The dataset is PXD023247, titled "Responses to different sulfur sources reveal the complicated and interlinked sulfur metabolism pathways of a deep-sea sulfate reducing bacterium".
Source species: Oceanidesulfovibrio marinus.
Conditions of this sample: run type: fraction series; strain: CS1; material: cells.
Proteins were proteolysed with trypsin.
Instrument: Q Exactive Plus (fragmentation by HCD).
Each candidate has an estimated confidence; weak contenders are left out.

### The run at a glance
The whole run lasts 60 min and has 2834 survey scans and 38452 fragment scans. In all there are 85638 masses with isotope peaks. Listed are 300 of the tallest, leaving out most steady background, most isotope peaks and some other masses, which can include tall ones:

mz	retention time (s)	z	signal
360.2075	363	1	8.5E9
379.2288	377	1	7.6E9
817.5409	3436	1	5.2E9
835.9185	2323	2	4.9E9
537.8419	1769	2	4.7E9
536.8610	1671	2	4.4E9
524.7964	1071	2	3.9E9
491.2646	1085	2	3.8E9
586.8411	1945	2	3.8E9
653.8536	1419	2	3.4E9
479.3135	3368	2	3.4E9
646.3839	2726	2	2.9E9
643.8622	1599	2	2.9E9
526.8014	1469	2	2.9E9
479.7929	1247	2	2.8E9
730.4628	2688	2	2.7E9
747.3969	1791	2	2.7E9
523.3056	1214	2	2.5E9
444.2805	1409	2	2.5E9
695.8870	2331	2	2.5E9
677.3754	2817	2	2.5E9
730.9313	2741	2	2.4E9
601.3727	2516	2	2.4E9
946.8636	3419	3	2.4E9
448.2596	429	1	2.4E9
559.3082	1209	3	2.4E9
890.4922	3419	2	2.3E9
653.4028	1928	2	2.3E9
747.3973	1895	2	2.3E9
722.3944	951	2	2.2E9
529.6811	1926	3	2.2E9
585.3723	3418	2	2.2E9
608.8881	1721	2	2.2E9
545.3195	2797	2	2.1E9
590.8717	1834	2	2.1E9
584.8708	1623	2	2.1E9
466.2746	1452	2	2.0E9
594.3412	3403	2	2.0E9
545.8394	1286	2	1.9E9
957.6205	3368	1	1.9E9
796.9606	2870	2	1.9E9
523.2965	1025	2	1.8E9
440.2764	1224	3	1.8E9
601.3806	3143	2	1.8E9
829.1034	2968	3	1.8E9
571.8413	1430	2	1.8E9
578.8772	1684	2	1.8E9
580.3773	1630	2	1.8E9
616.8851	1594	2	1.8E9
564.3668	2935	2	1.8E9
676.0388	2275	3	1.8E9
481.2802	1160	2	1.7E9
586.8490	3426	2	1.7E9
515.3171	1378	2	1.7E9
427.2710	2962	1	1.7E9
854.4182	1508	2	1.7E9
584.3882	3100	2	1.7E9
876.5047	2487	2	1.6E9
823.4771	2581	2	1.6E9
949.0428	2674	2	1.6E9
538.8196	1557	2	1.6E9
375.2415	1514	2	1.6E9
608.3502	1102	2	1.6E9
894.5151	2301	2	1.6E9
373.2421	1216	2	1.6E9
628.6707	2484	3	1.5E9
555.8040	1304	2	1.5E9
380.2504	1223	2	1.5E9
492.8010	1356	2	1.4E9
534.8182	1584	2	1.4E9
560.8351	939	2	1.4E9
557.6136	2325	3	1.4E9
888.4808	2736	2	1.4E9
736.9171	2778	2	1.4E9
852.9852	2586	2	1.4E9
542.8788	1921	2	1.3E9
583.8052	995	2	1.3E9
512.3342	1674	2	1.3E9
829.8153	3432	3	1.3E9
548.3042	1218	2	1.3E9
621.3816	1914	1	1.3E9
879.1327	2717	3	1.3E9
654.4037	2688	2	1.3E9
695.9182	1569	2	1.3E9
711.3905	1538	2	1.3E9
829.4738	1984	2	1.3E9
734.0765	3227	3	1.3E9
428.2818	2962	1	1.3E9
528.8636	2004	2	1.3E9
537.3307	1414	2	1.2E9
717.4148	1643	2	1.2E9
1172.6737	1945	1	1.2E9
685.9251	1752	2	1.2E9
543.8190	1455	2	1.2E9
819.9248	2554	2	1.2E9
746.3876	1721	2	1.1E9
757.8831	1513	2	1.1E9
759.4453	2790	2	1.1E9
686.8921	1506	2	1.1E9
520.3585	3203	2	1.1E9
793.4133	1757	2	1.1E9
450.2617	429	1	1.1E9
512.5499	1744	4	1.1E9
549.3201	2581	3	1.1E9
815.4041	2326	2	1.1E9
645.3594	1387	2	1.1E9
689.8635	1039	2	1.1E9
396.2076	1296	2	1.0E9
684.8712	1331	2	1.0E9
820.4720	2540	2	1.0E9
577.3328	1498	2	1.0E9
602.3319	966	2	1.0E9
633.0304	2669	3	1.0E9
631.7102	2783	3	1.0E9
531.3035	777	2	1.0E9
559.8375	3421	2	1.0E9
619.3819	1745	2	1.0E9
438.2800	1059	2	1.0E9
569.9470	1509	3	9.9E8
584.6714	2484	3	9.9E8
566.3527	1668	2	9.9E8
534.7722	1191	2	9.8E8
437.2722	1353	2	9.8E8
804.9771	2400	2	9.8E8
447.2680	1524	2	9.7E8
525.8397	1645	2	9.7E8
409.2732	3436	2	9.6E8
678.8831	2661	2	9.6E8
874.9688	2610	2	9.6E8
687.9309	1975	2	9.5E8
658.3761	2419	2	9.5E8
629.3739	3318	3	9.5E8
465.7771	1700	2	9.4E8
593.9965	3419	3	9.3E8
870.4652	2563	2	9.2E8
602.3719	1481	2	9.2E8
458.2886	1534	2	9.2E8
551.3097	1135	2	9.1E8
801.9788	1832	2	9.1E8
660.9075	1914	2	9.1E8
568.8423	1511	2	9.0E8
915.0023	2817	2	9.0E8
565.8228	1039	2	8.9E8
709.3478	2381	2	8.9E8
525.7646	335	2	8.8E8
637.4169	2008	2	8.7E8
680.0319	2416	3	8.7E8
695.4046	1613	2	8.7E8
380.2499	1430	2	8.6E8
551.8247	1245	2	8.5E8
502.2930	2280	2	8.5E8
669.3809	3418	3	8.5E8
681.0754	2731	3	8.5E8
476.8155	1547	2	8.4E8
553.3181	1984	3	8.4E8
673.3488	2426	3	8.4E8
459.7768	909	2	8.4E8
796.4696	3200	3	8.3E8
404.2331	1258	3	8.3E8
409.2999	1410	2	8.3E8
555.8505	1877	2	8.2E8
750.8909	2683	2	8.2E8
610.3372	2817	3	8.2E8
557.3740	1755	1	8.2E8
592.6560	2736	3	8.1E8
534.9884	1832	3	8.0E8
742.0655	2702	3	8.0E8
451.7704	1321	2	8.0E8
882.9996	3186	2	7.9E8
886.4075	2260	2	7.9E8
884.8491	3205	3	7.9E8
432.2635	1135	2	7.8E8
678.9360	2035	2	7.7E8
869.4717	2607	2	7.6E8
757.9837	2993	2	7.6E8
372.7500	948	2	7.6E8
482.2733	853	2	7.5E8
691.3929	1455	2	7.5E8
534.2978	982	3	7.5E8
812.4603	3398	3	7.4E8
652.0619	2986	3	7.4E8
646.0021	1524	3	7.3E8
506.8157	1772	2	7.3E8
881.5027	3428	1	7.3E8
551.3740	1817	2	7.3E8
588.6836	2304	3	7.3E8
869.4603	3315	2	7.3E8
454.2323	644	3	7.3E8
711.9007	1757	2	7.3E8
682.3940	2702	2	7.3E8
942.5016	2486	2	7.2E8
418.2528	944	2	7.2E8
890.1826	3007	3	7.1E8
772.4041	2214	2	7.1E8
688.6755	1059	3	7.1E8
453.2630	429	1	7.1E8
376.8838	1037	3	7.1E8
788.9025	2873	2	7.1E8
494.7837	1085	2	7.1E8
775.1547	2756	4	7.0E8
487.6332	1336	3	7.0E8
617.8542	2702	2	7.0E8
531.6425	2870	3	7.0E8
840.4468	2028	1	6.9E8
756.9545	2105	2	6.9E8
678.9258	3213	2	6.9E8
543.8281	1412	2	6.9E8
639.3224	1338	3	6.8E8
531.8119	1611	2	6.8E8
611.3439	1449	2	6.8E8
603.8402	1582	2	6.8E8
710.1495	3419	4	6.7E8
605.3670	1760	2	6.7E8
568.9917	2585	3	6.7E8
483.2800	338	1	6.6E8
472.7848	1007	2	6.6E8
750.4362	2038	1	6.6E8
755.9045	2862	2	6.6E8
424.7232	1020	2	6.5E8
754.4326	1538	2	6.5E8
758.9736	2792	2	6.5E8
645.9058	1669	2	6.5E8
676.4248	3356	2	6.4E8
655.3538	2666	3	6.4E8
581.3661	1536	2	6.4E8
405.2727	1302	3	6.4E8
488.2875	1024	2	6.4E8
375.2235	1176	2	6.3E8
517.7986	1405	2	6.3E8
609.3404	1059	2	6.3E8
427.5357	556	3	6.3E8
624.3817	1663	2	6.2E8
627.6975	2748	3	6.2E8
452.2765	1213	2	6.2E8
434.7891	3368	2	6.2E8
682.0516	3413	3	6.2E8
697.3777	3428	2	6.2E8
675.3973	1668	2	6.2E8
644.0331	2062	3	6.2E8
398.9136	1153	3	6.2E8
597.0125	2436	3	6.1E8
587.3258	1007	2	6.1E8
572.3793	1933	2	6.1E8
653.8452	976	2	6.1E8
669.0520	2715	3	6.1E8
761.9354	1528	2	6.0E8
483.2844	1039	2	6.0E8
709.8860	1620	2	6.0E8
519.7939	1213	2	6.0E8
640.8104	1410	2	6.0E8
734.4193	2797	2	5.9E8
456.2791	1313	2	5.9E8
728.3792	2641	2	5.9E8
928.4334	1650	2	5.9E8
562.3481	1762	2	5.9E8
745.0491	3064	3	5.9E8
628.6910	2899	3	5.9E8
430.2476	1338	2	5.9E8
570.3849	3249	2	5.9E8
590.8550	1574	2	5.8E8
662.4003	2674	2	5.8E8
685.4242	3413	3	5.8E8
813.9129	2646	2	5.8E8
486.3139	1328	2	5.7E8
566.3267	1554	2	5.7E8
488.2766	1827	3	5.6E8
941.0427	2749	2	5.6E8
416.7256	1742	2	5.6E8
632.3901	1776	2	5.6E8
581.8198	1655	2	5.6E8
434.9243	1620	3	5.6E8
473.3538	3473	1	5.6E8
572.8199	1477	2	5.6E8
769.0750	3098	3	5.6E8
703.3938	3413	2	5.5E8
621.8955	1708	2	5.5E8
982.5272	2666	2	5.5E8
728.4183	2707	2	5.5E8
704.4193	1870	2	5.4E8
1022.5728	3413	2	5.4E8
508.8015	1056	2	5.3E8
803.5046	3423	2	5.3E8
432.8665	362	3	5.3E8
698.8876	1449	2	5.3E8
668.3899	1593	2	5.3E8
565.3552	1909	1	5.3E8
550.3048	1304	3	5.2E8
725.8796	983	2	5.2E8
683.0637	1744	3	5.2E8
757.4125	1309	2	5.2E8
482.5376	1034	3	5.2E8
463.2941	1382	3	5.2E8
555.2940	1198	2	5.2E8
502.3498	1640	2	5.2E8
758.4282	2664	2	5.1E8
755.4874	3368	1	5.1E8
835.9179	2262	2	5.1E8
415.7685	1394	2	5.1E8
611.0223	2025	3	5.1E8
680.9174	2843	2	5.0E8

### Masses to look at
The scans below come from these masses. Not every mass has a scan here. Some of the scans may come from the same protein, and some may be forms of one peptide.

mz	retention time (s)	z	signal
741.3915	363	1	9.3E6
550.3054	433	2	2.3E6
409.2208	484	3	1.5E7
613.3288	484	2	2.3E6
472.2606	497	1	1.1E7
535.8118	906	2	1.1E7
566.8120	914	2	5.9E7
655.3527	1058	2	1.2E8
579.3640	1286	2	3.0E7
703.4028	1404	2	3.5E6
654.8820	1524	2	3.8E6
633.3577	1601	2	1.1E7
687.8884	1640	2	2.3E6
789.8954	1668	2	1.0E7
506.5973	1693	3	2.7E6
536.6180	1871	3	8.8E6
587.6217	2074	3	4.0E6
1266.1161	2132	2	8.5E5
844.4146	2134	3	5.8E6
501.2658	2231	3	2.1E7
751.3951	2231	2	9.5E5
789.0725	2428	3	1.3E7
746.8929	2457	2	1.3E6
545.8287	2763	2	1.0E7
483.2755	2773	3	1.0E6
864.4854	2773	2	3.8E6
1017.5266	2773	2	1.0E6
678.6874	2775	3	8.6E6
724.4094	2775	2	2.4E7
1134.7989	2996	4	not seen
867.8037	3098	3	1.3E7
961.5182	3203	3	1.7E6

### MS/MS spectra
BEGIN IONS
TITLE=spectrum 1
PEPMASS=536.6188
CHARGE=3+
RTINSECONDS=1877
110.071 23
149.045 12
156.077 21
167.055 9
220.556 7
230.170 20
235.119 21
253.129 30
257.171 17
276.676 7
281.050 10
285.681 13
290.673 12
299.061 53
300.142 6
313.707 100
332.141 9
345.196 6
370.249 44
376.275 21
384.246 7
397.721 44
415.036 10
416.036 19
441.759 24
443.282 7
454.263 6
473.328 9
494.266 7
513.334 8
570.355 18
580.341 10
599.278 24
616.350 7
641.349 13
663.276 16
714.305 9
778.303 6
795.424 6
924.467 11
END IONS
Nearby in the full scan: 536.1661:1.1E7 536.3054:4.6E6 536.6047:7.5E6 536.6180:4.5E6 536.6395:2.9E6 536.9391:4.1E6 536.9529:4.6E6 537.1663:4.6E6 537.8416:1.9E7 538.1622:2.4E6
Putative peptide: [TMT6plex]-VNHVDIYGIDPH
Est. probability: 99%
From: Large ribosomal subunit protein bL25 (rplY, A0A6P1ZMI1)
Fragment ions: {"110.071": "immonium H", "156.077": "y1", "230.170": "cleaved tag", "235.119": "y2-H2O", "253.129": "y2", "290.673": "b3^2", "397.721": "b5^2", "443.282": "b2", "454.263": "b6^2", "580.341": "b3"}

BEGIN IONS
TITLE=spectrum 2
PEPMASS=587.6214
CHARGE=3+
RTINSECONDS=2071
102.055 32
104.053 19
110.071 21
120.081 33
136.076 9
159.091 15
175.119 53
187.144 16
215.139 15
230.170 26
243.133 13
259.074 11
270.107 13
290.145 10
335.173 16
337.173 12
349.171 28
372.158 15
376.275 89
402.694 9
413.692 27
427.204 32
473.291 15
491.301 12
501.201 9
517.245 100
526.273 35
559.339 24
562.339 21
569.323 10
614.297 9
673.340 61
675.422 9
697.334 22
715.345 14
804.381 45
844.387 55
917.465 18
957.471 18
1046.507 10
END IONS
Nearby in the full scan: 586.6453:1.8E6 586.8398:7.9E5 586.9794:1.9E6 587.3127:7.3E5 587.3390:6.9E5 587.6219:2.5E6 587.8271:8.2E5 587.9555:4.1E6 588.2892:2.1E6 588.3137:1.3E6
Putative peptide: [TMT6plex]-DGDPTELMFVHDR
Est. probability: 99%
From: histidine kinase (E8L03_01610, A0ABX6ND74)
Fragment ions: {"102.055": "immonium E", "104.053": "immonium M", "110.071": "immonium H", "120.081": "immonium F", "175.119": "y1", "215.139": "internal EL-CO", "230.170": "cleaved tag", "243.133": "internal EL", "270.107": "internal GDP", "290.145": "y2", "337.173": "y5^2", "402.694": "y6^2", "427.204": "y3", "517.245": "b3", "526.273": "y4", "614.297": "b4", "673.340": "y5", "697.334": "b5-H2O", "715.345": "b5", "804.381": "y6", "844.387": "b6", "917.465": "y7", "957.471": "b7", "1046.507": "y8"}

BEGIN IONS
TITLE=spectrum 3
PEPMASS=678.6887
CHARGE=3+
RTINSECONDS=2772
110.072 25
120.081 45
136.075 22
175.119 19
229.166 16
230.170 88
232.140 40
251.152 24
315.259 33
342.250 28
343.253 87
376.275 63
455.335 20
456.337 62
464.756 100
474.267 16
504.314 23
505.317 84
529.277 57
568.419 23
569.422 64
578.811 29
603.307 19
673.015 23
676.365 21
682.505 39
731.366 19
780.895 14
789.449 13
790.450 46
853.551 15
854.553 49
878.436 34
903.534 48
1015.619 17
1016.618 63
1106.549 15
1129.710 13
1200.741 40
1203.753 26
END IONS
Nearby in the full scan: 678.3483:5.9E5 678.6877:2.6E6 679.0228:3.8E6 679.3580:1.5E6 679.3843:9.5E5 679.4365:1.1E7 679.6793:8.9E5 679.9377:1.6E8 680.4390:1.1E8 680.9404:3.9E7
Putative peptide: [TMT6plex]-RDQAIDEVFQELEGR
Est. probability: 99%
From: histidine kinase (E8L03_01610, A0ABX6ND74)
Fragment ions: {"120.081": "immonium F", "175.119": "y1", "230.170": "cleaved tag", "232.140": "y2", "251.152": "b2^2", "464.756": "b6^2", "474.267": "y4", "529.277": "b7^2", "578.811": "b8^2", "603.307": "y5", "673.015": "precursor-NH3^3", "731.366": "y6", "780.895": "b11^2", "878.436": "y7", "1106.549": "y9"}

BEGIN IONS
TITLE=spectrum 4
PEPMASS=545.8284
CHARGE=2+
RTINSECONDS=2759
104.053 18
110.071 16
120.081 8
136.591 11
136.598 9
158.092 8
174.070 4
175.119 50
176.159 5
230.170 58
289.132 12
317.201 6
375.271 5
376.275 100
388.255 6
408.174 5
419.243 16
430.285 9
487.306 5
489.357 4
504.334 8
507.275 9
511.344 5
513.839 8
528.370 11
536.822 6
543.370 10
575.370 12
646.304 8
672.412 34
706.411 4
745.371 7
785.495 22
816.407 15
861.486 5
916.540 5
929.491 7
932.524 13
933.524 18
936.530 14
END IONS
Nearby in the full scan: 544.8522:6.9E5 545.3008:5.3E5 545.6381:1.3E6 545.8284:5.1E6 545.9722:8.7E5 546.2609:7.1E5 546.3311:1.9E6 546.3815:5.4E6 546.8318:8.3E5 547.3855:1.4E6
Putative peptide: [TMT6plex]-SLLELMR
Est. probability: 99%
From: histidine kinase (E8L03_20150, A0ABX6NLI4)
Fragment ions: {"104.053": "immonium M", "158.092": "y1-NH3", "175.119": "y1", "230.170": "cleaved tag", "289.132": "y2-NH3", "317.201": "b1", "419.243": "y3", "430.285": "b2", "536.822": "precursor-H2O^2", "543.370": "b3", "672.412": "b4", "785.495": "b5", "916.540": "b6"}

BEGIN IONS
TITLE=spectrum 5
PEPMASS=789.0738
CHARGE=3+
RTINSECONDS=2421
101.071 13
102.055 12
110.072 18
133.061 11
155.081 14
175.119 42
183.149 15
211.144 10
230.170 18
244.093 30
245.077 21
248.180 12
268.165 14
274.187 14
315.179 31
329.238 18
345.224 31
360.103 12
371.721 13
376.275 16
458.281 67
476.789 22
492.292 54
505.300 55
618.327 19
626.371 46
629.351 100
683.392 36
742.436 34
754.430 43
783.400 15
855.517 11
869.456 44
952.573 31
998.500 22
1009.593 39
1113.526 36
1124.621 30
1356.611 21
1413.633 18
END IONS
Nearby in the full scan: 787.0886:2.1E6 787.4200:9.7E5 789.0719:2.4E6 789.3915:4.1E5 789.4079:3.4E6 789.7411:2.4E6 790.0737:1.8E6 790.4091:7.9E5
Putative peptide: [TMT6plex]-VEPAGADEDQDGPLIHFAVR
Est. probability: 99%
From: histidine kinase (E8L03_18165, A0ABX6NJA9)
Fragment ions: {"101.071": "immonium Q", "102.055": "immonium E", "110.072": "immonium H", "155.081": "internal GP", "175.119": "y1", "183.149": "internal PL-CO", "211.144": "internal PL", "230.170": "cleaved tag", "244.093": "internal DQ", "245.077": "internal DE", "268.165": "internal GPL", "274.187": "y2", "315.179": "y5^2", "329.238": "b1", "345.224": "y3", "360.103": "internal DED", "371.721": "y6^2", "458.281": "b2", "476.789": "y8^2", "492.292": "y4", "505.300": "y9^2", "618.327": "y11-NH3^2", "626.371": "b4", "629.351": "y5", "683.392": "b5", "742.436": "y6", "754.430": "b6", "783.400": "precursor-NH3^3", "855.517": "y7", "869.456": "b7", "952.573": "y8", "998.500": "b8", "1009.593": "y9", "1113.526": "b9", "1124.621": "y10", "1356.611": "b11", "1413.633": "b12"}

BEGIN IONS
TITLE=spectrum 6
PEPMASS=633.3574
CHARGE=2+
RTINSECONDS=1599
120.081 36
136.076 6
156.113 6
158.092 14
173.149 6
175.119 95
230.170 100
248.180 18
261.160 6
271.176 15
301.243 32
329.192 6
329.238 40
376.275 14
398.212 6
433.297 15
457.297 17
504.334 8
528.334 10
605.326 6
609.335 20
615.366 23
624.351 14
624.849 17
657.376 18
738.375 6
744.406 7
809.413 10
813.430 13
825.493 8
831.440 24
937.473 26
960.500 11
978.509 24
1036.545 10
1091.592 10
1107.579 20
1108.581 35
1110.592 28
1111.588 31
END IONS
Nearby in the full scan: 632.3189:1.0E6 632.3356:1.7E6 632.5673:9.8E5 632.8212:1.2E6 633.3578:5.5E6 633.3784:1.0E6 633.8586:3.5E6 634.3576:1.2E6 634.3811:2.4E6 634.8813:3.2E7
Putative peptide: [TMT6plex]-VQAESSFIR
Est. probability: 99%
From: histidine kinase (E8L03_01610, A0ABX6ND74)
Fragment ions: {"120.081": "immonium F", "158.092": "y1-NH3", "175.119": "y1", "230.170": "cleaved tag", "261.160": "internal FI", "271.176": "y2-NH3", "301.243": "a1", "329.238": "b1", "457.297": "b2", "528.334": "b3", "609.335": "y5", "624.351": "precursor-H2O^2", "624.849": "precursor-H2O^2 iso1", "657.376": "b4", "738.375": "y6", "744.406": "b5", "809.413": "y7", "813.430": "b6-H2O", "831.440": "b6", "937.473": "y8", "960.500": "b7-H2O", "978.509": "b7", "1091.592": "b8"}

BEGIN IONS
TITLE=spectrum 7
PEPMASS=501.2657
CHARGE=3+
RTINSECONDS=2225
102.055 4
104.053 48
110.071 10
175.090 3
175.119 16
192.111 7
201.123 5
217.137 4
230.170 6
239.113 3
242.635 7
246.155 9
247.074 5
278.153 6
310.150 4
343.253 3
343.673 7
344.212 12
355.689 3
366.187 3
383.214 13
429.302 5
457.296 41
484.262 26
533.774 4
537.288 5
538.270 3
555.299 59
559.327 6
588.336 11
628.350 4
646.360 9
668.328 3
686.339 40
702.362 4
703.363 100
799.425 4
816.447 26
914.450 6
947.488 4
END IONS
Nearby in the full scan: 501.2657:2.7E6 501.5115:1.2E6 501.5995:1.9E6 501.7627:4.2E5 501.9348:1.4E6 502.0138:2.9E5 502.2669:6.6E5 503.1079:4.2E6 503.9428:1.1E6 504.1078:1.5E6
Putative peptide: [TMT6plex]-NLMDIMATHAR
Est. probability: 99%
From: Thioredoxin reductase (DQK91_04785, A0A6P1ZNS9)
Fragment ions: {"104.053": "immonium M", "110.071": "immonium H", "175.119": "y1", "192.111": "y3^2", "230.170": "cleaved tag", "239.113": "internal TH", "242.635": "y4^2", "246.155": "y2", "247.074": "internal MD", "278.153": "y5^2", "310.150": "internal ATH", "343.673": "y6^2", "344.212": "b1", "366.187": "y3-NH3", "383.214": "y3", "429.302": "a2", "457.296": "b2", "484.262": "y4", "537.288": "y5-H2O", "538.270": "y5-NH3", "555.299": "y5", "588.336": "b3", "668.328": "y6-H2O", "686.339": "y6", "703.363": "b4", "799.425": "y7", "816.447": "b5", "914.450": "y8", "947.488": "b6"}

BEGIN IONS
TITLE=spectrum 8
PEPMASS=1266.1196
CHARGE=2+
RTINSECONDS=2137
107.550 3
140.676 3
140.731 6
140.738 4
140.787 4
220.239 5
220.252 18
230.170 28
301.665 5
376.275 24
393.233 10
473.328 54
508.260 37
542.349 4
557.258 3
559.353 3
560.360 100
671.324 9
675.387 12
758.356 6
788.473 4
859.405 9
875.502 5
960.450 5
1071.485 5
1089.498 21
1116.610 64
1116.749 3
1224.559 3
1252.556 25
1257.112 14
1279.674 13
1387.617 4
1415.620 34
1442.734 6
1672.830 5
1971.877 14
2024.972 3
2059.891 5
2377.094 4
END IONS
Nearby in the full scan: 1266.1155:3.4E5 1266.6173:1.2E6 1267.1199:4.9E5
Putative peptide: [TMT6plex]-YDYSTTEYYPGSSIDSPK[TMT6plex]
Est. probability: 99%
From: DKNYY family protein (E8L03_03295, A0ABX6NBP6)
Fragment ions: {"230.170": "cleaved tag", "376.275": "y1", "393.233": "b1", "473.328": "y2", "508.260": "b2", "542.349": "y3-H2O", "557.258": "internal PGSSID", "560.360": "y3", "671.324": "b3", "675.387": "y4", "758.356": "b4", "788.473": "y5", "859.405": "b5", "875.502": "y6", "960.450": "b6", "1071.485": "b7-H2O", "1089.498": "b7", "1116.610": "y9", "1224.559": "a8", "1252.556": "b8", "1257.112": "precursor-H2O^2", "1279.674": "y10", "1387.617": "a9", "1415.620": "b9", "1442.734": "y11", "1672.830": "y13", "1971.877": "b15"}

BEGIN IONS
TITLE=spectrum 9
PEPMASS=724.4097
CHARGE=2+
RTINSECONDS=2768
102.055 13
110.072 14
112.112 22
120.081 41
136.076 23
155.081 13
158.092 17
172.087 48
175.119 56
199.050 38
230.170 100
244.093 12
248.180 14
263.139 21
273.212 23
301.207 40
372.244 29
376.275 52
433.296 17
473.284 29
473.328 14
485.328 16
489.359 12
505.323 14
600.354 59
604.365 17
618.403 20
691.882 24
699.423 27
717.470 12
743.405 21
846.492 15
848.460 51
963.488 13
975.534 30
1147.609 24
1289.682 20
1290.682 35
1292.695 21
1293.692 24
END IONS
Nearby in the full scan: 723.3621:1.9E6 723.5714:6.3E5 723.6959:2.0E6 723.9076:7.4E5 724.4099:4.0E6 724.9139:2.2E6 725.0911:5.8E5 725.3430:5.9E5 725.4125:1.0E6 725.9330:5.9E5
Putative peptide: [TMT6plex]-AALDVFELNAR
Est. probability: 99%
From: histidine kinase (E8L03_01610, A0ABX6ND74)
Fragment ions: {"102.055": "immonium E", "120.081": "immonium F", "158.092": "y1-NH3", "175.119": "y1", "230.170": "cleaved tag", "273.212": "a1", "301.207": "b1", "372.244": "b2", "473.284": "y4", "485.328": "b3", "600.354": "b4", "699.423": "b5", "846.492": "b6", "848.460": "y7", "963.488": "y8", "975.534": "b7", "1147.609": "y10"}

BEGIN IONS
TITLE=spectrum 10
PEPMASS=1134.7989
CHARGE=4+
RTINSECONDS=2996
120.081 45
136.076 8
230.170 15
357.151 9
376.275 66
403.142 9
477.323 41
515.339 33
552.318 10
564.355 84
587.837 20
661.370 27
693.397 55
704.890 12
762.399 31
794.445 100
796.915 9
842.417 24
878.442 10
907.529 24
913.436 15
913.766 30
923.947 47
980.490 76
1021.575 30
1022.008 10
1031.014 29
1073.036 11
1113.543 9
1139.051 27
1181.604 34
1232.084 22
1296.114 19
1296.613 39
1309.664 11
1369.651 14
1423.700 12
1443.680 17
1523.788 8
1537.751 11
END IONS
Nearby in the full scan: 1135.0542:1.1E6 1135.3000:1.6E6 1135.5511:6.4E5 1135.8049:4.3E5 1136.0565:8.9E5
Putative peptide: [TMT6plex]-K[TMT6plex]C[Carbamidomethyl]EINAFSDC[Carbamidomethyl]YLTTDGEQFFLNNQC[Carbamidomethyl]NLTESTK[TMT6plex] isolated at M+1
Est. probability: 65%
Close rivals: [TMT6plex]-K[TMT6plex]C[Carbamidomethyl]EINAFSDC[Carbamidomethyl]YLTTDGEQFFLN[Deamidated]NQC[Carbamidomethyl]NLTESTK[TMT6plex], probability 15%; [TMT6plex]-K[TMT6plex]C[Carbamidomethyl]EINAFSDC[Carbamidomethyl]YLTTDGEQ[Deamidated]FFLNNQC[Carbamidomethyl]NLTESTK[TMT6plex], probability 10%
Either deamidation, or the instrument picked a heavier isotope.
From: DKNYY family protein (E8L03_03295, A0ABX6NBP6)
Fragment ions for the leading candidate: {"120.081": "immonium F", "136.076": "immonium Y", "230.170": "cleaved tag", "357.151": "internal NNQ", "376.275": "y1", "403.142": "internal NQC[Carbamidomethyl]", "477.323": "y2", "552.318": "b5^2", "564.355": "y3", "587.837": "b6^2", "661.370": "b7^2", "693.397": "y4", "704.890": "b8^2", "762.399": "b9^2", "794.445": "y5", "842.417": "b10^2", "907.529": "y6", "923.947": "b11^2", "980.490": "b12^2", "1021.575": "y7", "1022.008": "b13-H2O^2", "1031.014": "b13^2", "1139.051": "b15^2", "1181.604": "y8", "1232.084": "b17^2", "1296.114": "b18^2", "1296.613": "b18^2 iso1", "1309.664": "y9", "1369.651": "b19^2", "1423.700": "y10", "1523.788": "b9", "1537.751": "y11"}

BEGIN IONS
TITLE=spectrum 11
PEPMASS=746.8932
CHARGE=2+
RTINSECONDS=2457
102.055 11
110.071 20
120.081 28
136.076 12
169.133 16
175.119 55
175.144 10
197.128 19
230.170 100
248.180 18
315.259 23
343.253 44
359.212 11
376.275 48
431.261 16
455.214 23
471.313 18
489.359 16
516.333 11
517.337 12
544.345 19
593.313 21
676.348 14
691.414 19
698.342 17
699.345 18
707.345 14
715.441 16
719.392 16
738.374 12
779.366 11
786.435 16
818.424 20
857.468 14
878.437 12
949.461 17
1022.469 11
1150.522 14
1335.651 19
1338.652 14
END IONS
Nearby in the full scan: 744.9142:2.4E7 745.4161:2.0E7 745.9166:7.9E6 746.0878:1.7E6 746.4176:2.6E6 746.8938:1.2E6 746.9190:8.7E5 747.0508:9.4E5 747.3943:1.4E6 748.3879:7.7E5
Putative peptide: [TMT6plex]-LQWEAFANER
Est. probability: 99%
From: histidine kinase (E8L03_01610, A0ABX6ND74)
Fragment ions: {"102.055": "immonium E", "120.081": "immonium F", "175.119": "y1", "230.170": "cleaved tag", "315.259": "a1", "343.253": "b1", "471.313": "b2", "707.345": "y6", "738.374": "precursor-NH3^2", "786.435": "b4", "857.468": "b5", "1022.469": "y8", "1150.522": "y9"}

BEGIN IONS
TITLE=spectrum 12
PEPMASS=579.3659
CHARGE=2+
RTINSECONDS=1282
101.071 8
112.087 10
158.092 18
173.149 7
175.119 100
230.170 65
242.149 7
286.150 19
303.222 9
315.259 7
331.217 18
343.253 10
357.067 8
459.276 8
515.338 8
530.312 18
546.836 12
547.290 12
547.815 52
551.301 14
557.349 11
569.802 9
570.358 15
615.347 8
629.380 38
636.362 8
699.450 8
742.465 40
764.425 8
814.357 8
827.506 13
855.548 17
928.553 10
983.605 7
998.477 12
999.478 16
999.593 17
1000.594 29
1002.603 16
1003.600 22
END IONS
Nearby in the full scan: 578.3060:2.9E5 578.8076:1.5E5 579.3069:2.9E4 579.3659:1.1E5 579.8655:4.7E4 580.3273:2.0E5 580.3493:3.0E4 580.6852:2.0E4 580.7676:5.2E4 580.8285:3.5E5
Putative peptide: [TMT6plex]-TQAVIIQR
Est. probability: 99%
From: histidine kinase (E8L03_01610, A0ABX6ND74)
Fragment ions: {"101.071": "immonium Q", "112.087": "immonium R-NH3", "158.092": "y1-NH3", "175.119": "y1", "230.170": "cleaved tag", "242.149": "internal IQ", "286.150": "y2-NH3", "303.222": "a1", "331.217": "b1", "459.276": "b2", "530.312": "b3", "570.358": "precursor-H2O^2", "629.380": "b4", "699.450": "y6", "742.465": "b5", "827.506": "y7", "855.548": "b6", "983.605": "b7"}

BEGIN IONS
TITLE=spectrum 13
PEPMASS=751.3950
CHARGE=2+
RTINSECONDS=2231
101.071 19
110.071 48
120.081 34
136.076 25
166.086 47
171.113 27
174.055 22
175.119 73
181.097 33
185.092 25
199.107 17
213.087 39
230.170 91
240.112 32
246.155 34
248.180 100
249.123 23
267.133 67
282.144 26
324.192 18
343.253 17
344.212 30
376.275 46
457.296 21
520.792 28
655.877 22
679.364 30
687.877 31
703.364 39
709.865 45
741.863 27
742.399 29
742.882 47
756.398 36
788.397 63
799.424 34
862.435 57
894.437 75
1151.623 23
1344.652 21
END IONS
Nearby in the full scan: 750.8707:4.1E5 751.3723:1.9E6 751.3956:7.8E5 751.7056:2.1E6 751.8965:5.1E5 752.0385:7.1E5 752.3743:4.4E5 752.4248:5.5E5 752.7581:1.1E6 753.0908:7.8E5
Same neutral mass as scan 7, at another charge and at about the same time. Recurring here: scan 7's b1, b2, b4, y1, y2 and y7.
Putative peptide: [TMT6plex]-NLMDIMATHAR
Est. probability: 99%
From: Thioredoxin reductase (DQK91_04785, A0A6P1ZNS9)
Fragment ions: {"110.071": "immonium H", "175.119": "y1", "230.170": "cleaved tag", "246.155": "y2", "344.212": "b1", "457.296": "b2", "703.364": "b4", "742.882": "precursor-NH3^2", "799.424": "y7"}

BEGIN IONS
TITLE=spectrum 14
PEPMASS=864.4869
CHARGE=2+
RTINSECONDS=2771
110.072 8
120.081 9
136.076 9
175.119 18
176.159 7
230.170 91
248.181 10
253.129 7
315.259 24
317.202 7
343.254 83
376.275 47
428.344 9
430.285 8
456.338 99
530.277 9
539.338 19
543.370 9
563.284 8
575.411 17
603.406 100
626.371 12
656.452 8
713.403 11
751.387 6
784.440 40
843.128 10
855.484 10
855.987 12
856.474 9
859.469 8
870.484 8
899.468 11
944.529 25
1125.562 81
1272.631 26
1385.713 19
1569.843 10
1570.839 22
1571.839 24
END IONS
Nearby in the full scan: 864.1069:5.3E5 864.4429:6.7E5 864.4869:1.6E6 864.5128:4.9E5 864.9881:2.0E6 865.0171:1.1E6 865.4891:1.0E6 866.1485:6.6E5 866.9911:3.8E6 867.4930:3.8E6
Putative peptide: [TMT6plex]-LLFPEDASSYK[TMT6plex]
Est. probability: 99%
From: Succinate--CoA ligase subunit alpha (sucD, A0ABX6NCH4)
Fragment ions: {"120.081": "immonium F", "136.076": "immonium Y", "230.170": "cleaved tag", "315.259": "a1", "343.254": "b1", "376.275": "y1", "428.344": "a2", "456.338": "b2", "539.338": "y2", "563.284": "y8^2", "575.411": "a3", "603.406": "b3", "626.371": "y3", "713.403": "y4", "784.440": "y5", "855.484": "precursor-H2O^2", "855.987": "precursor-H2O^2 iso1", "899.468": "y6", "944.529": "b6", "1125.562": "y8", "1272.631": "y9", "1385.713": "y10"}

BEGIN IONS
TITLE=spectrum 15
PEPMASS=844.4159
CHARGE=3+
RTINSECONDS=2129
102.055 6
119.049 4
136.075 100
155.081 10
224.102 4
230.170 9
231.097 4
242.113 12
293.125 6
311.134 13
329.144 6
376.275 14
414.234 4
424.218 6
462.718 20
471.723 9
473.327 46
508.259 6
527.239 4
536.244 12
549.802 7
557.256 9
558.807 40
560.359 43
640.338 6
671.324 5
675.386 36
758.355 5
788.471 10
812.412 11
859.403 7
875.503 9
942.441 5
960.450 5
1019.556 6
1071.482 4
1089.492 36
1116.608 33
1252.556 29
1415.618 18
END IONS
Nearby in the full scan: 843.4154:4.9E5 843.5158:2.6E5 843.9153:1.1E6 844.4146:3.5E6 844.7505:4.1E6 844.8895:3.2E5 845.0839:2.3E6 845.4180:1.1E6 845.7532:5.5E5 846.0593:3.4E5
The same neutral mass as scan 8, in a different charge state and at about the same time. The peaks in common include scan 8's b9, y1, y2, y3, y4, y5, y6 and y9.
Putative peptide: [TMT6plex]-YDYSTTEYYPGSSIDSPK[TMT6plex]
Est. probability: 99%
From: DKNYY family protein (E8L03_03295, A0ABX6NBP6)
Fragment ions: {"102.055": "immonium E", "136.075": "immonium Y", "155.081": "internal PG", "224.102": "internal PGS-H2O", "230.170": "cleaved tag", "231.097": "internal TE", "242.113": "internal PGS", "329.144": "internal PGSS", "376.275": "y1", "473.327": "y2", "508.259": "b2", "549.802": "y9-H2O^2", "557.256": "internal PGSSID", "558.807": "y9^2", "560.359": "y3", "640.338": "y10^2", "671.324": "b3", "675.386": "y4", "758.355": "b4", "788.471": "y5", "859.403": "b5", "875.503": "y6", "942.441": "b6-H2O", "960.450": "b6", "1019.556": "y8", "1071.482": "b7-H2O", "1089.492": "b7", "1116.608": "y9", "1252.556": "b8", "1415.618": "b9"}

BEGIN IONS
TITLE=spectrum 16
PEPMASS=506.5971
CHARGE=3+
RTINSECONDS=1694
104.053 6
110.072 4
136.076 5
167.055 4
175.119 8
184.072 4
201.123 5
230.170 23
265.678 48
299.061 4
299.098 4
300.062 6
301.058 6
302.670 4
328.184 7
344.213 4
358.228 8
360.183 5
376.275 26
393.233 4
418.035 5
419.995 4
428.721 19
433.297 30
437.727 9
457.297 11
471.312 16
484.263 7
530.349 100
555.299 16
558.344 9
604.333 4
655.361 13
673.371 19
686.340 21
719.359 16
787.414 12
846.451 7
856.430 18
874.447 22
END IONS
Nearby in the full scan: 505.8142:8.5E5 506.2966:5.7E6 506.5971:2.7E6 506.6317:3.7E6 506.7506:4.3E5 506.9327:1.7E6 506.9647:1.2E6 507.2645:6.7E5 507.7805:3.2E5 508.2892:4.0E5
Relative to scan 13, this peptide measures about 15.99 Da heavier. Recurring here: that scan's b1, b2 and y1. Shifted by that mass: that scan's b4 to 719.359.
Putative peptide: [TMT6plex]-NLM[Oxidation]DIMATHAR
Est. probability: 99%
From: Thioredoxin reductase (DQK91_04785, A0A6P1ZNS9)
Fragment ions: {"104.053": "immonium M", "110.072": "immonium H", "175.119": "y1", "230.170": "cleaved tag", "344.213": "b1", "457.297": "b2", "484.263": "y4", "555.299": "y5", "604.333": "b3", "655.361": "b4-CH4SO", "686.340": "y6", "719.359": "b4"}

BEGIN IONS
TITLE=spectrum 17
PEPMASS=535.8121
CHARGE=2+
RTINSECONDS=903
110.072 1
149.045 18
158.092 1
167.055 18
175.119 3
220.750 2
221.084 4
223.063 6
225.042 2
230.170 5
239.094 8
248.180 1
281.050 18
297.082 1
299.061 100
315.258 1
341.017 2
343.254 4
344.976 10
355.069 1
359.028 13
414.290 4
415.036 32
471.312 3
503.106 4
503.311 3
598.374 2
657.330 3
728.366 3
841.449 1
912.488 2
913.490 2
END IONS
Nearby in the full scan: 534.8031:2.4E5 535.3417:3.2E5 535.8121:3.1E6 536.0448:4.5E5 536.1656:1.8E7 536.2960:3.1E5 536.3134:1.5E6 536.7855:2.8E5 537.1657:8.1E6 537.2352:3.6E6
Putative peptide: [TMT6plex]-LAPSPSGGR
Est. probability: 75%
Close rivals: anything else, probability 25%
From: Succinate--CoA ligase subunit alpha (sucD, A0ABX6NCH4), if the peptide is right
Fragment ions: {"158.092": "y1-NH3", "175.119": "y1", "230.170": "cleaved tag", "315.258": "a1", "343.254": "b1", "414.290": "b2", "598.374": "b4", "657.330": "y7", "728.366": "y8"}

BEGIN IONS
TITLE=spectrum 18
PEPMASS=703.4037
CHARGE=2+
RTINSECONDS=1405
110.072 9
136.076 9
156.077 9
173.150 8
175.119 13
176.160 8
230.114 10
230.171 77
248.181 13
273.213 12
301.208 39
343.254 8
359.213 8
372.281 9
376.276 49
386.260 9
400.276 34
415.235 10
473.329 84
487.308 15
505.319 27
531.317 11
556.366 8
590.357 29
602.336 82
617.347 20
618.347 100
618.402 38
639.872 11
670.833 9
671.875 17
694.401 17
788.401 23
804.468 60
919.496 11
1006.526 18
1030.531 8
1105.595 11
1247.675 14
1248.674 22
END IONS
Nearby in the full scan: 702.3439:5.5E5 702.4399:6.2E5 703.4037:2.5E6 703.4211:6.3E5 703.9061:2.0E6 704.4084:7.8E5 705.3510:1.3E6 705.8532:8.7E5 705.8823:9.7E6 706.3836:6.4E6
Putative peptide: [TMT6plex]-EVLGTDEGK[TMT6plex]
Est. probability: 35%
Close rivals: [TMT6plex]-EVLGTDGEK[TMT6plex], probability 10%; anything else, probability 55%
The order of two neighbouring residues is in doubt.
From: Thioredoxin reductase (DQK91_04785, A0A6P1ZNS9), if the peptide is right
Fragment ions for the leading candidate: {"230.171": "cleaved tag", "359.213": "b1", "376.276": "y1", "694.401": "precursor-H2O^2", "1030.531": "b8"}

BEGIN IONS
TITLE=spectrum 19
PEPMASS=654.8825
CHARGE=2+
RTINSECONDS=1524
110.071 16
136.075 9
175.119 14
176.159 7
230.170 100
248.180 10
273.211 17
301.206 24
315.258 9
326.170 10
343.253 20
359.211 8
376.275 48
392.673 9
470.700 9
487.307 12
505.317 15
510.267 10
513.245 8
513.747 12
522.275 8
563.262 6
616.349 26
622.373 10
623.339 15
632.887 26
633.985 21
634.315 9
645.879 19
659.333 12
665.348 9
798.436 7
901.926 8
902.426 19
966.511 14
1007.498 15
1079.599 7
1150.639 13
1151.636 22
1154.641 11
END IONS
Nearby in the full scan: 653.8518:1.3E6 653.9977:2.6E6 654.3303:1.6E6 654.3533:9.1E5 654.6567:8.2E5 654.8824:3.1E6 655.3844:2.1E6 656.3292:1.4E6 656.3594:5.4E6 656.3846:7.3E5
Putative peptide: [TMT6plex]-LTTVC[Carbamidomethyl]EK[TMT6plex]
Est. probability: 99%
From: Succinate--CoA ligase subunit alpha (sucD, A0ABX6NCH4)
Fragment ions: {"230.170": "cleaved tag", "315.258": "a1", "343.253": "b1", "376.275": "y1", "487.307": "y2-H2O", "505.317": "y2", "645.879": "precursor-H2O^2", "665.348": "y3", "966.511": "y6"}

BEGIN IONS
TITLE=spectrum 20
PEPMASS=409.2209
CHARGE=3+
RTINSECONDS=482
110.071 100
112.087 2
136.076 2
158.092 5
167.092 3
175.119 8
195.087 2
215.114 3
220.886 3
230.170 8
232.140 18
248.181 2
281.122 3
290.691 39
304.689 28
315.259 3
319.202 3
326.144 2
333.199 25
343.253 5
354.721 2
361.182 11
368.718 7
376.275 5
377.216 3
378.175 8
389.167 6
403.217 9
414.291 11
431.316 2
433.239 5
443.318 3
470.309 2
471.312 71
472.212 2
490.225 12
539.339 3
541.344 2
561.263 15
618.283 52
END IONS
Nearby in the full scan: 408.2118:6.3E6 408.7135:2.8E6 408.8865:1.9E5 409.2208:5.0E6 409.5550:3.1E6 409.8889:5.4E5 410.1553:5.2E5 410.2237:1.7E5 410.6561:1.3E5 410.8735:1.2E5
Putative peptide: [TMT6plex]-LAGHGAEEGR
Est. probability: 99%
From: Succinate--CoA ligase subunit alpha (sucD, A0ABX6NCH4)
Fragment ions: {"110.071": "immonium H", "112.087": "immonium R-NH3", "158.092": "y1-NH3", "167.092": "internal GH-CO", "175.119": "y1", "195.087": "internal GH", "215.114": "y2-NH3", "230.170": "cleaved tag", "232.140": "y2", "304.689": "b4^2", "315.259": "a1", "333.199": "b5^2", "343.253": "b1", "361.182": "y3", "368.718": "b6^2", "378.175": "y7^2", "403.217": "precursor-H2O^3", "414.291": "b2", "433.239": "b7^2", "443.318": "a3", "471.312": "b3", "472.212": "y4-H2O", "490.225": "y4", "561.263": "y5", "618.283": "y6"}

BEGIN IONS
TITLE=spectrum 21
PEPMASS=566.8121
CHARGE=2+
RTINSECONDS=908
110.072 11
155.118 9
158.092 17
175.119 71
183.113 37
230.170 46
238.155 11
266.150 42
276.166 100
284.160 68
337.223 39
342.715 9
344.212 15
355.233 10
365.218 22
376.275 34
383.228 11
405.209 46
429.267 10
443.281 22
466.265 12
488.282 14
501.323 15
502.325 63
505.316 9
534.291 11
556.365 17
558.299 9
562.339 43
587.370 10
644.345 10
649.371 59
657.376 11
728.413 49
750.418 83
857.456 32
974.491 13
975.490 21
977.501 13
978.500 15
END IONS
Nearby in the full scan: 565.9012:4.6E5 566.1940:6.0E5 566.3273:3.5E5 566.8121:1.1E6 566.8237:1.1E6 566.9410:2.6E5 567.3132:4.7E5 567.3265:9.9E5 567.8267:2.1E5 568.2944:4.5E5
Putative peptide: [TMT6plex]-NVIGDETR
Est. probability: 99%
From: histidine kinase (E8L03_01610, A0ABX6ND74)
Fragment ions: {"158.092": "y1-NH3", "175.119": "y1", "230.170": "cleaved tag", "276.166": "y2", "344.212": "b1", "405.209": "y3", "443.281": "b2", "556.365": "b3", "558.299": "precursor-NH3^2", "728.413": "b5", "857.456": "b6"}

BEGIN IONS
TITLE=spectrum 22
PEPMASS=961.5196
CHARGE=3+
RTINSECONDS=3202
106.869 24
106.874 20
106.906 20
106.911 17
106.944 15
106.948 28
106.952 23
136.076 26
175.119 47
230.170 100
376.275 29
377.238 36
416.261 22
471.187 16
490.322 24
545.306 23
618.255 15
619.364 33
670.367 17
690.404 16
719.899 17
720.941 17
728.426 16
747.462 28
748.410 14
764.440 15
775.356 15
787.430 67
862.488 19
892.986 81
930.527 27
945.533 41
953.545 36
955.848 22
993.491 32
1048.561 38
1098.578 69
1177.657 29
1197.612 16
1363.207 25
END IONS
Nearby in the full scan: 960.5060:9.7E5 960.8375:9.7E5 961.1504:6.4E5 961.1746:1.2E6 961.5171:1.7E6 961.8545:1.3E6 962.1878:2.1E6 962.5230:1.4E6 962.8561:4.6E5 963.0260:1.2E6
Putative peptide: [TMT6plex]-FLEAGMDSYLAK[TMT6plex]PVDLEELQR
Est. probability: 99%
From: histidine kinase (E8L03_01610, A0ABX6ND74)
Fragment ions: {"136.076": "immonium Y", "175.119": "y1", "230.170": "cleaved tag", "377.238": "b1", "416.261": "y3", "490.322": "b2", "545.306": "y4", "619.364": "b3", "690.404": "b4", "728.426": "y10^2", "787.430": "y6", "892.986": "b12^2", "945.533": "y14^2", "955.848": "precursor-NH3^3", "993.491": "b7", "1048.561": "b15^2", "1098.578": "y9"}

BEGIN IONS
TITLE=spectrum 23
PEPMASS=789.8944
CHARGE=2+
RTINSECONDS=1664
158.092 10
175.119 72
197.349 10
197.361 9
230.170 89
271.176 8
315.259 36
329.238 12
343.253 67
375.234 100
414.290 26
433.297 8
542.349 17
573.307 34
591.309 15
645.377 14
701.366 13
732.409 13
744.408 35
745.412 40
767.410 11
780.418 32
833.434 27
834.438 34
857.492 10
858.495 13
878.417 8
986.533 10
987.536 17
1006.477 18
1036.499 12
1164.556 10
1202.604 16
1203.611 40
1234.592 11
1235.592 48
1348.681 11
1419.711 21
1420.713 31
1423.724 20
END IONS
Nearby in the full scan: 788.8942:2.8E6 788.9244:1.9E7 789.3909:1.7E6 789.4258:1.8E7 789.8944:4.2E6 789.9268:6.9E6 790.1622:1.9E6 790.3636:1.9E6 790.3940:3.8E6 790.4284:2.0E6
Putative peptide: [TMT6plex]-VEDQPQFEMAR
Est. probability: 99%
From: Diguanylate phosphodiesterase (DQK91_12630, A0A6P1ZHB6)
Fragment ions: {"158.092": "y1-NH3", "175.119": "y1", "230.170": "cleaved tag", "329.238": "b1", "573.307": "b3", "701.366": "b4", "878.417": "y7", "1006.477": "y8"}
Likely co-fragmented peptide: [TMT6plex]-IAQSDIETDSLR (2+), giving y3 375.234, b2 414.290, b3 542.349, y5 591.309, b5 744.408, y7 833.434, b6 857.492, b7 986.533, b9 1202.604, y11 1234.592

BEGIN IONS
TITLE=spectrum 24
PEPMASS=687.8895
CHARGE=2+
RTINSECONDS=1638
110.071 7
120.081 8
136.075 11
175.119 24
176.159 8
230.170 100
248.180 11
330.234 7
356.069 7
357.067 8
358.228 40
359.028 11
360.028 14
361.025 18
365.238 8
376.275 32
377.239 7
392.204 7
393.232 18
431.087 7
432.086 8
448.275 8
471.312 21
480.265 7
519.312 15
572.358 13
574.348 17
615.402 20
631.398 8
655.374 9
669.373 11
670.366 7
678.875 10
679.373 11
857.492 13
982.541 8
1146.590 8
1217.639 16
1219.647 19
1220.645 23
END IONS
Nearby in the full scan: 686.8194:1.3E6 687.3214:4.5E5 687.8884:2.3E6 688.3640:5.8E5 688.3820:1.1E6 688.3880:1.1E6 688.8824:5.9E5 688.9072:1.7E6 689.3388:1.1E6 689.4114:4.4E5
Putative peptide: [TMT6plex]-YSLYNEK[TMT6plex]
Est. probability: 35%
Close rivals: anything else, probability 65%
From: DKNYY family protein (E8L03_03295, A0ABX6NBP6), if the peptide is right
Fragment ions: {"136.075": "immonium Y", "230.170": "cleaved tag", "365.238": "a1", "376.275": "y1", "393.232": "b1", "480.265": "b2", "678.875": "precursor-H2O^2", "679.373": "precursor-NH3^2", "982.541": "y6"}

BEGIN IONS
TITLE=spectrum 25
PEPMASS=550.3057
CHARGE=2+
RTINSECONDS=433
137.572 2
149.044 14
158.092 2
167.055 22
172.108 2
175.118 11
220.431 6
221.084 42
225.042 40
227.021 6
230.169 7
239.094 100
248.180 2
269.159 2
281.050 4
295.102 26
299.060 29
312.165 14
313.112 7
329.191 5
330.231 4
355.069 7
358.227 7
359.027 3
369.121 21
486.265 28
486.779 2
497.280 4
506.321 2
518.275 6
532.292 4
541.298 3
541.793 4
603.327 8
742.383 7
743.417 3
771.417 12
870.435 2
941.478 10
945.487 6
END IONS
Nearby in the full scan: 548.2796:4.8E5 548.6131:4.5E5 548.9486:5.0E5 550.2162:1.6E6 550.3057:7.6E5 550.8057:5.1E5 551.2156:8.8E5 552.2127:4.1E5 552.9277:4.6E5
Putative peptide: [TMT6plex]-QSSAPAPGR
Est. probability: 99%
From: histidine kinase (E8L03_20150, A0ABX6NLI4)
Fragment ions: {"158.092": "y1-NH3", "175.118": "y1", "230.169": "cleaved tag", "312.165": "y3-NH3", "329.191": "y3", "330.231": "a1", "358.227": "b1", "497.280": "y5", "532.292": "b3", "541.298": "precursor-H2O^2", "541.793": "precursor-NH3^2", "603.327": "b4", "742.383": "y8", "743.417": "a6", "771.417": "b6"}

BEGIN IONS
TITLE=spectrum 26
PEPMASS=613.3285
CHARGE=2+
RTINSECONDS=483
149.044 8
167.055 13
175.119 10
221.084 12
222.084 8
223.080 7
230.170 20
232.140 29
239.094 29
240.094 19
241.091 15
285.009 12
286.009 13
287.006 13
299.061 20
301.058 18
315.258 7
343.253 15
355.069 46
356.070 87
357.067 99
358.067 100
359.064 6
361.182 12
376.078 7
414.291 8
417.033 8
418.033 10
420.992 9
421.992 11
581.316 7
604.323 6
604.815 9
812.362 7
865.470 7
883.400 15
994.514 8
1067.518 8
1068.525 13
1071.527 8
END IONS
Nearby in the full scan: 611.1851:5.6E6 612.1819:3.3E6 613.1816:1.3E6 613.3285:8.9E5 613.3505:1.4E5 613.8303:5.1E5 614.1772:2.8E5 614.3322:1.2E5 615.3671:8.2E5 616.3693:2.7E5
Same neutral mass as scan 20, at another charge and at about the same time. The peaks in common include that scan's b1, b2, y1, y2 and y3.
Putative peptide: [TMT6plex]-LAGHGAEEGR
Est. probability: 99%
From: Succinate--CoA ligase subunit alpha (sucD, A0ABX6NCH4)
Fragment ions: {"175.119": "y1", "230.170": "cleaved tag", "232.140": "y2", "315.258": "a1", "343.253": "b1", "361.182": "y3", "414.291": "b2", "604.323": "precursor-H2O^2", "604.815": "precursor-NH3^2", "812.362": "y8", "865.470": "b7", "883.400": "y9", "994.514": "b8"}

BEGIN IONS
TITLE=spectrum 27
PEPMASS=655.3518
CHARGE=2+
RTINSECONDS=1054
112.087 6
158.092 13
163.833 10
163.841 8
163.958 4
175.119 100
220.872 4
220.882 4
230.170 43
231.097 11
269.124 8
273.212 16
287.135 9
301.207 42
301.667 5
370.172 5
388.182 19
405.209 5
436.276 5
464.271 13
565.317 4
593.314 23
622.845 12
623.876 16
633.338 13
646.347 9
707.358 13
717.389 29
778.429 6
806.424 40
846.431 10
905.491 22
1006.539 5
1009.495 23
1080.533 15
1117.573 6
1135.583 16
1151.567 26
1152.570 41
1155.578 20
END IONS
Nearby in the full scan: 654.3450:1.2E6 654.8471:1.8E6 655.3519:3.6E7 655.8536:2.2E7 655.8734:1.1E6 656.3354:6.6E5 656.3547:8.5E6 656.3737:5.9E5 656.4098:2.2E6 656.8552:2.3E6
Putative peptide: [TMT6plex]-AYEGGVVTER
Est. probability: 99%
From: Efflux RND transporter periplasmic adaptor subunit (E8L03_12230, A0ABX6NJ37)
Fragment ions: {"112.087": "immonium R-NH3", "158.092": "y1-NH3", "175.119": "y1", "230.170": "cleaved tag", "231.097": "internal TE", "273.212": "a1", "287.135": "y2-NH3", "301.207": "b1", "388.182": "y3-NH3", "405.209": "y3", "436.276": "a2", "464.271": "b2", "565.317": "a3", "593.314": "b3", "646.347": "precursor-H2O^2", "707.358": "b5", "717.389": "y7", "778.429": "a6", "806.424": "b6", "846.431": "y8", "905.491": "b7", "1006.539": "b8", "1009.495": "y9", "1117.573": "b9-H2O", "1135.583": "b9"}

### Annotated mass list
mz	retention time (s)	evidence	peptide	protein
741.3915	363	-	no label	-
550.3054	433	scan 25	[TMT6plex]-QSSAPAPGR	histidine kinase (A0ABX6NLI4)
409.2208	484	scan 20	[TMT6plex]-LAGHGAEEGR	sucD
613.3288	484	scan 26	[TMT6plex]-LAGHGAEEGR	sucD
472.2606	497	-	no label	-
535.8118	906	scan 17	[TMT6plex]-LAPSPSGGR (uncertain)	sucD, if the peptide is right
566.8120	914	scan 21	[TMT6plex]-NVIGDETR	histidine kinase (A0ABX6ND74)
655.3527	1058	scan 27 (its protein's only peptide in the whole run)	[TMT6plex]-AYEGGVVTER	Efflux RND transporter periplasmic adaptor subunit (A0ABX6NJ37) (rests on one peptide)
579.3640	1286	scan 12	[TMT6plex]-TQAVIIQR	histidine kinase (A0ABX6ND74)
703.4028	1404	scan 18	[TMT6plex]-EVLGTDEGK[TMT6plex] (only a guess)	Thioredoxin reductase (A0A6P1ZNS9), if the peptide is right
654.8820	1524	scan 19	[TMT6plex]-LTTVC[Carbamidomethyl]EK[TMT6plex]	sucD
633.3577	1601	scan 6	[TMT6plex]-VQAESSFIR	histidine kinase (A0ABX6ND74)
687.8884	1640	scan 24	[TMT6plex]-YSLYNEK[TMT6plex] (only a guess)	DKNYY family protein (A0ABX6NBP6), if the peptide is right
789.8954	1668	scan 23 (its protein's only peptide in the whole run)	[TMT6plex]-VEDQPQFEMAR	Diguanylate phosphodiesterase (A0A6P1ZHB6) (rests on one peptide)
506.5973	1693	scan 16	[TMT6plex]-NLM[Oxidation]DIMATHAR	Thioredoxin reductase (A0A6P1ZNS9)
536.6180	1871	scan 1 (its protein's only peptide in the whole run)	[TMT6plex]-VNHVDIYGIDPH	rplY (rests on one peptide)
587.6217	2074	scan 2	[TMT6plex]-DGDPTELMFVHDR	histidine kinase (A0ABX6ND74)
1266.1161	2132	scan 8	[TMT6plex]-YDYSTTEYYPGSSIDSPK[TMT6plex]	DKNYY family protein (A0ABX6NBP6)
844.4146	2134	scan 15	[TMT6plex]-YDYSTTEYYPGSSIDSPK[TMT6plex]	DKNYY family protein (A0ABX6NBP6)
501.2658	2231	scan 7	[TMT6plex]-NLMDIMATHAR	Thioredoxin reductase (A0A6P1ZNS9)
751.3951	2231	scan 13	[TMT6plex]-NLMDIMATHAR	Thioredoxin reductase (A0A6P1ZNS9)
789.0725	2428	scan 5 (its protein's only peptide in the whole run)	[TMT6plex]-VEPAGADEDQDGPLIHFAVR	histidine kinase (A0ABX6NJA9) (rests on one peptide)
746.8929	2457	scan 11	[TMT6plex]-LQWEAFANER	histidine kinase (A0ABX6ND74)
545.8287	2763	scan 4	[TMT6plex]-SLLELMR	histidine kinase (A0ABX6NLI4)
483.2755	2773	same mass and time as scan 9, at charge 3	[TMT6plex]-AALDVFELNAR	histidine kinase (A0ABX6ND74)
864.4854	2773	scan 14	[TMT6plex]-LLFPEDASSYK[TMT6plex]	sucD
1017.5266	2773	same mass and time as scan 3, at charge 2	[TMT6plex]-RDQAIDEVFQELEGR	histidine kinase (A0ABX6ND74)
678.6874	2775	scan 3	[TMT6plex]-RDQAIDEVFQELEGR	histidine kinase (A0ABX6ND74)
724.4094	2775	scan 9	[TMT6plex]-AALDVFELNAR	histidine kinase (A0ABX6ND74)
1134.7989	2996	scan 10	[TMT6plex]-K[TMT6plex]C[Carbamidomethyl]EINAFSDC[Carbamidomethyl]YLTTDGEQFFLNNQC[Carbamidomethyl]NLTESTK[TMT6plex] isolated at M+1 (uncertain)	DKNYY family protein (A0ABX6NBP6)
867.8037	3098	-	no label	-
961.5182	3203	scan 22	[TMT6plex]-FLEAGMDSYLAK[TMT6plex]PVDLEELQR	histidine kinase (A0ABX6ND74)

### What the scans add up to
- Scans 2, 3, 6, 9, 11, 12, 21 and 22: 8 peptides of histidine kinase (E8L03_01610, A0ABX6ND74). These scans cover residues 391-403, 593-607, 957-966, 1032-1039, 1190-1200, 1217-1224, 1286-1294 and 1453-1473 of its 1483 residues.
- Scans 4 and 25: 2 peptides of histidine kinase (E8L03_20150, A0ABX6NLI4). These scans cover residues 6-14 and 389-395 of its 833 residues.
- Scans 8, 10 and 15: 2 peptides of DKNYY family protein (E8L03_03295, A0ABX6NBP6). These scans cover residues 107-124 and 281-312 of its 315 residues. Scan 24 may belong here too.
- Scans 14, 19, 20 and 26: 3 peptides of Succinate--CoA ligase subunit alpha (sucD, A0ABX6NCH4). These scans cover residues 24-34, 67-73 and 354-363 of its 720 residues. Scan 17 may belong here too.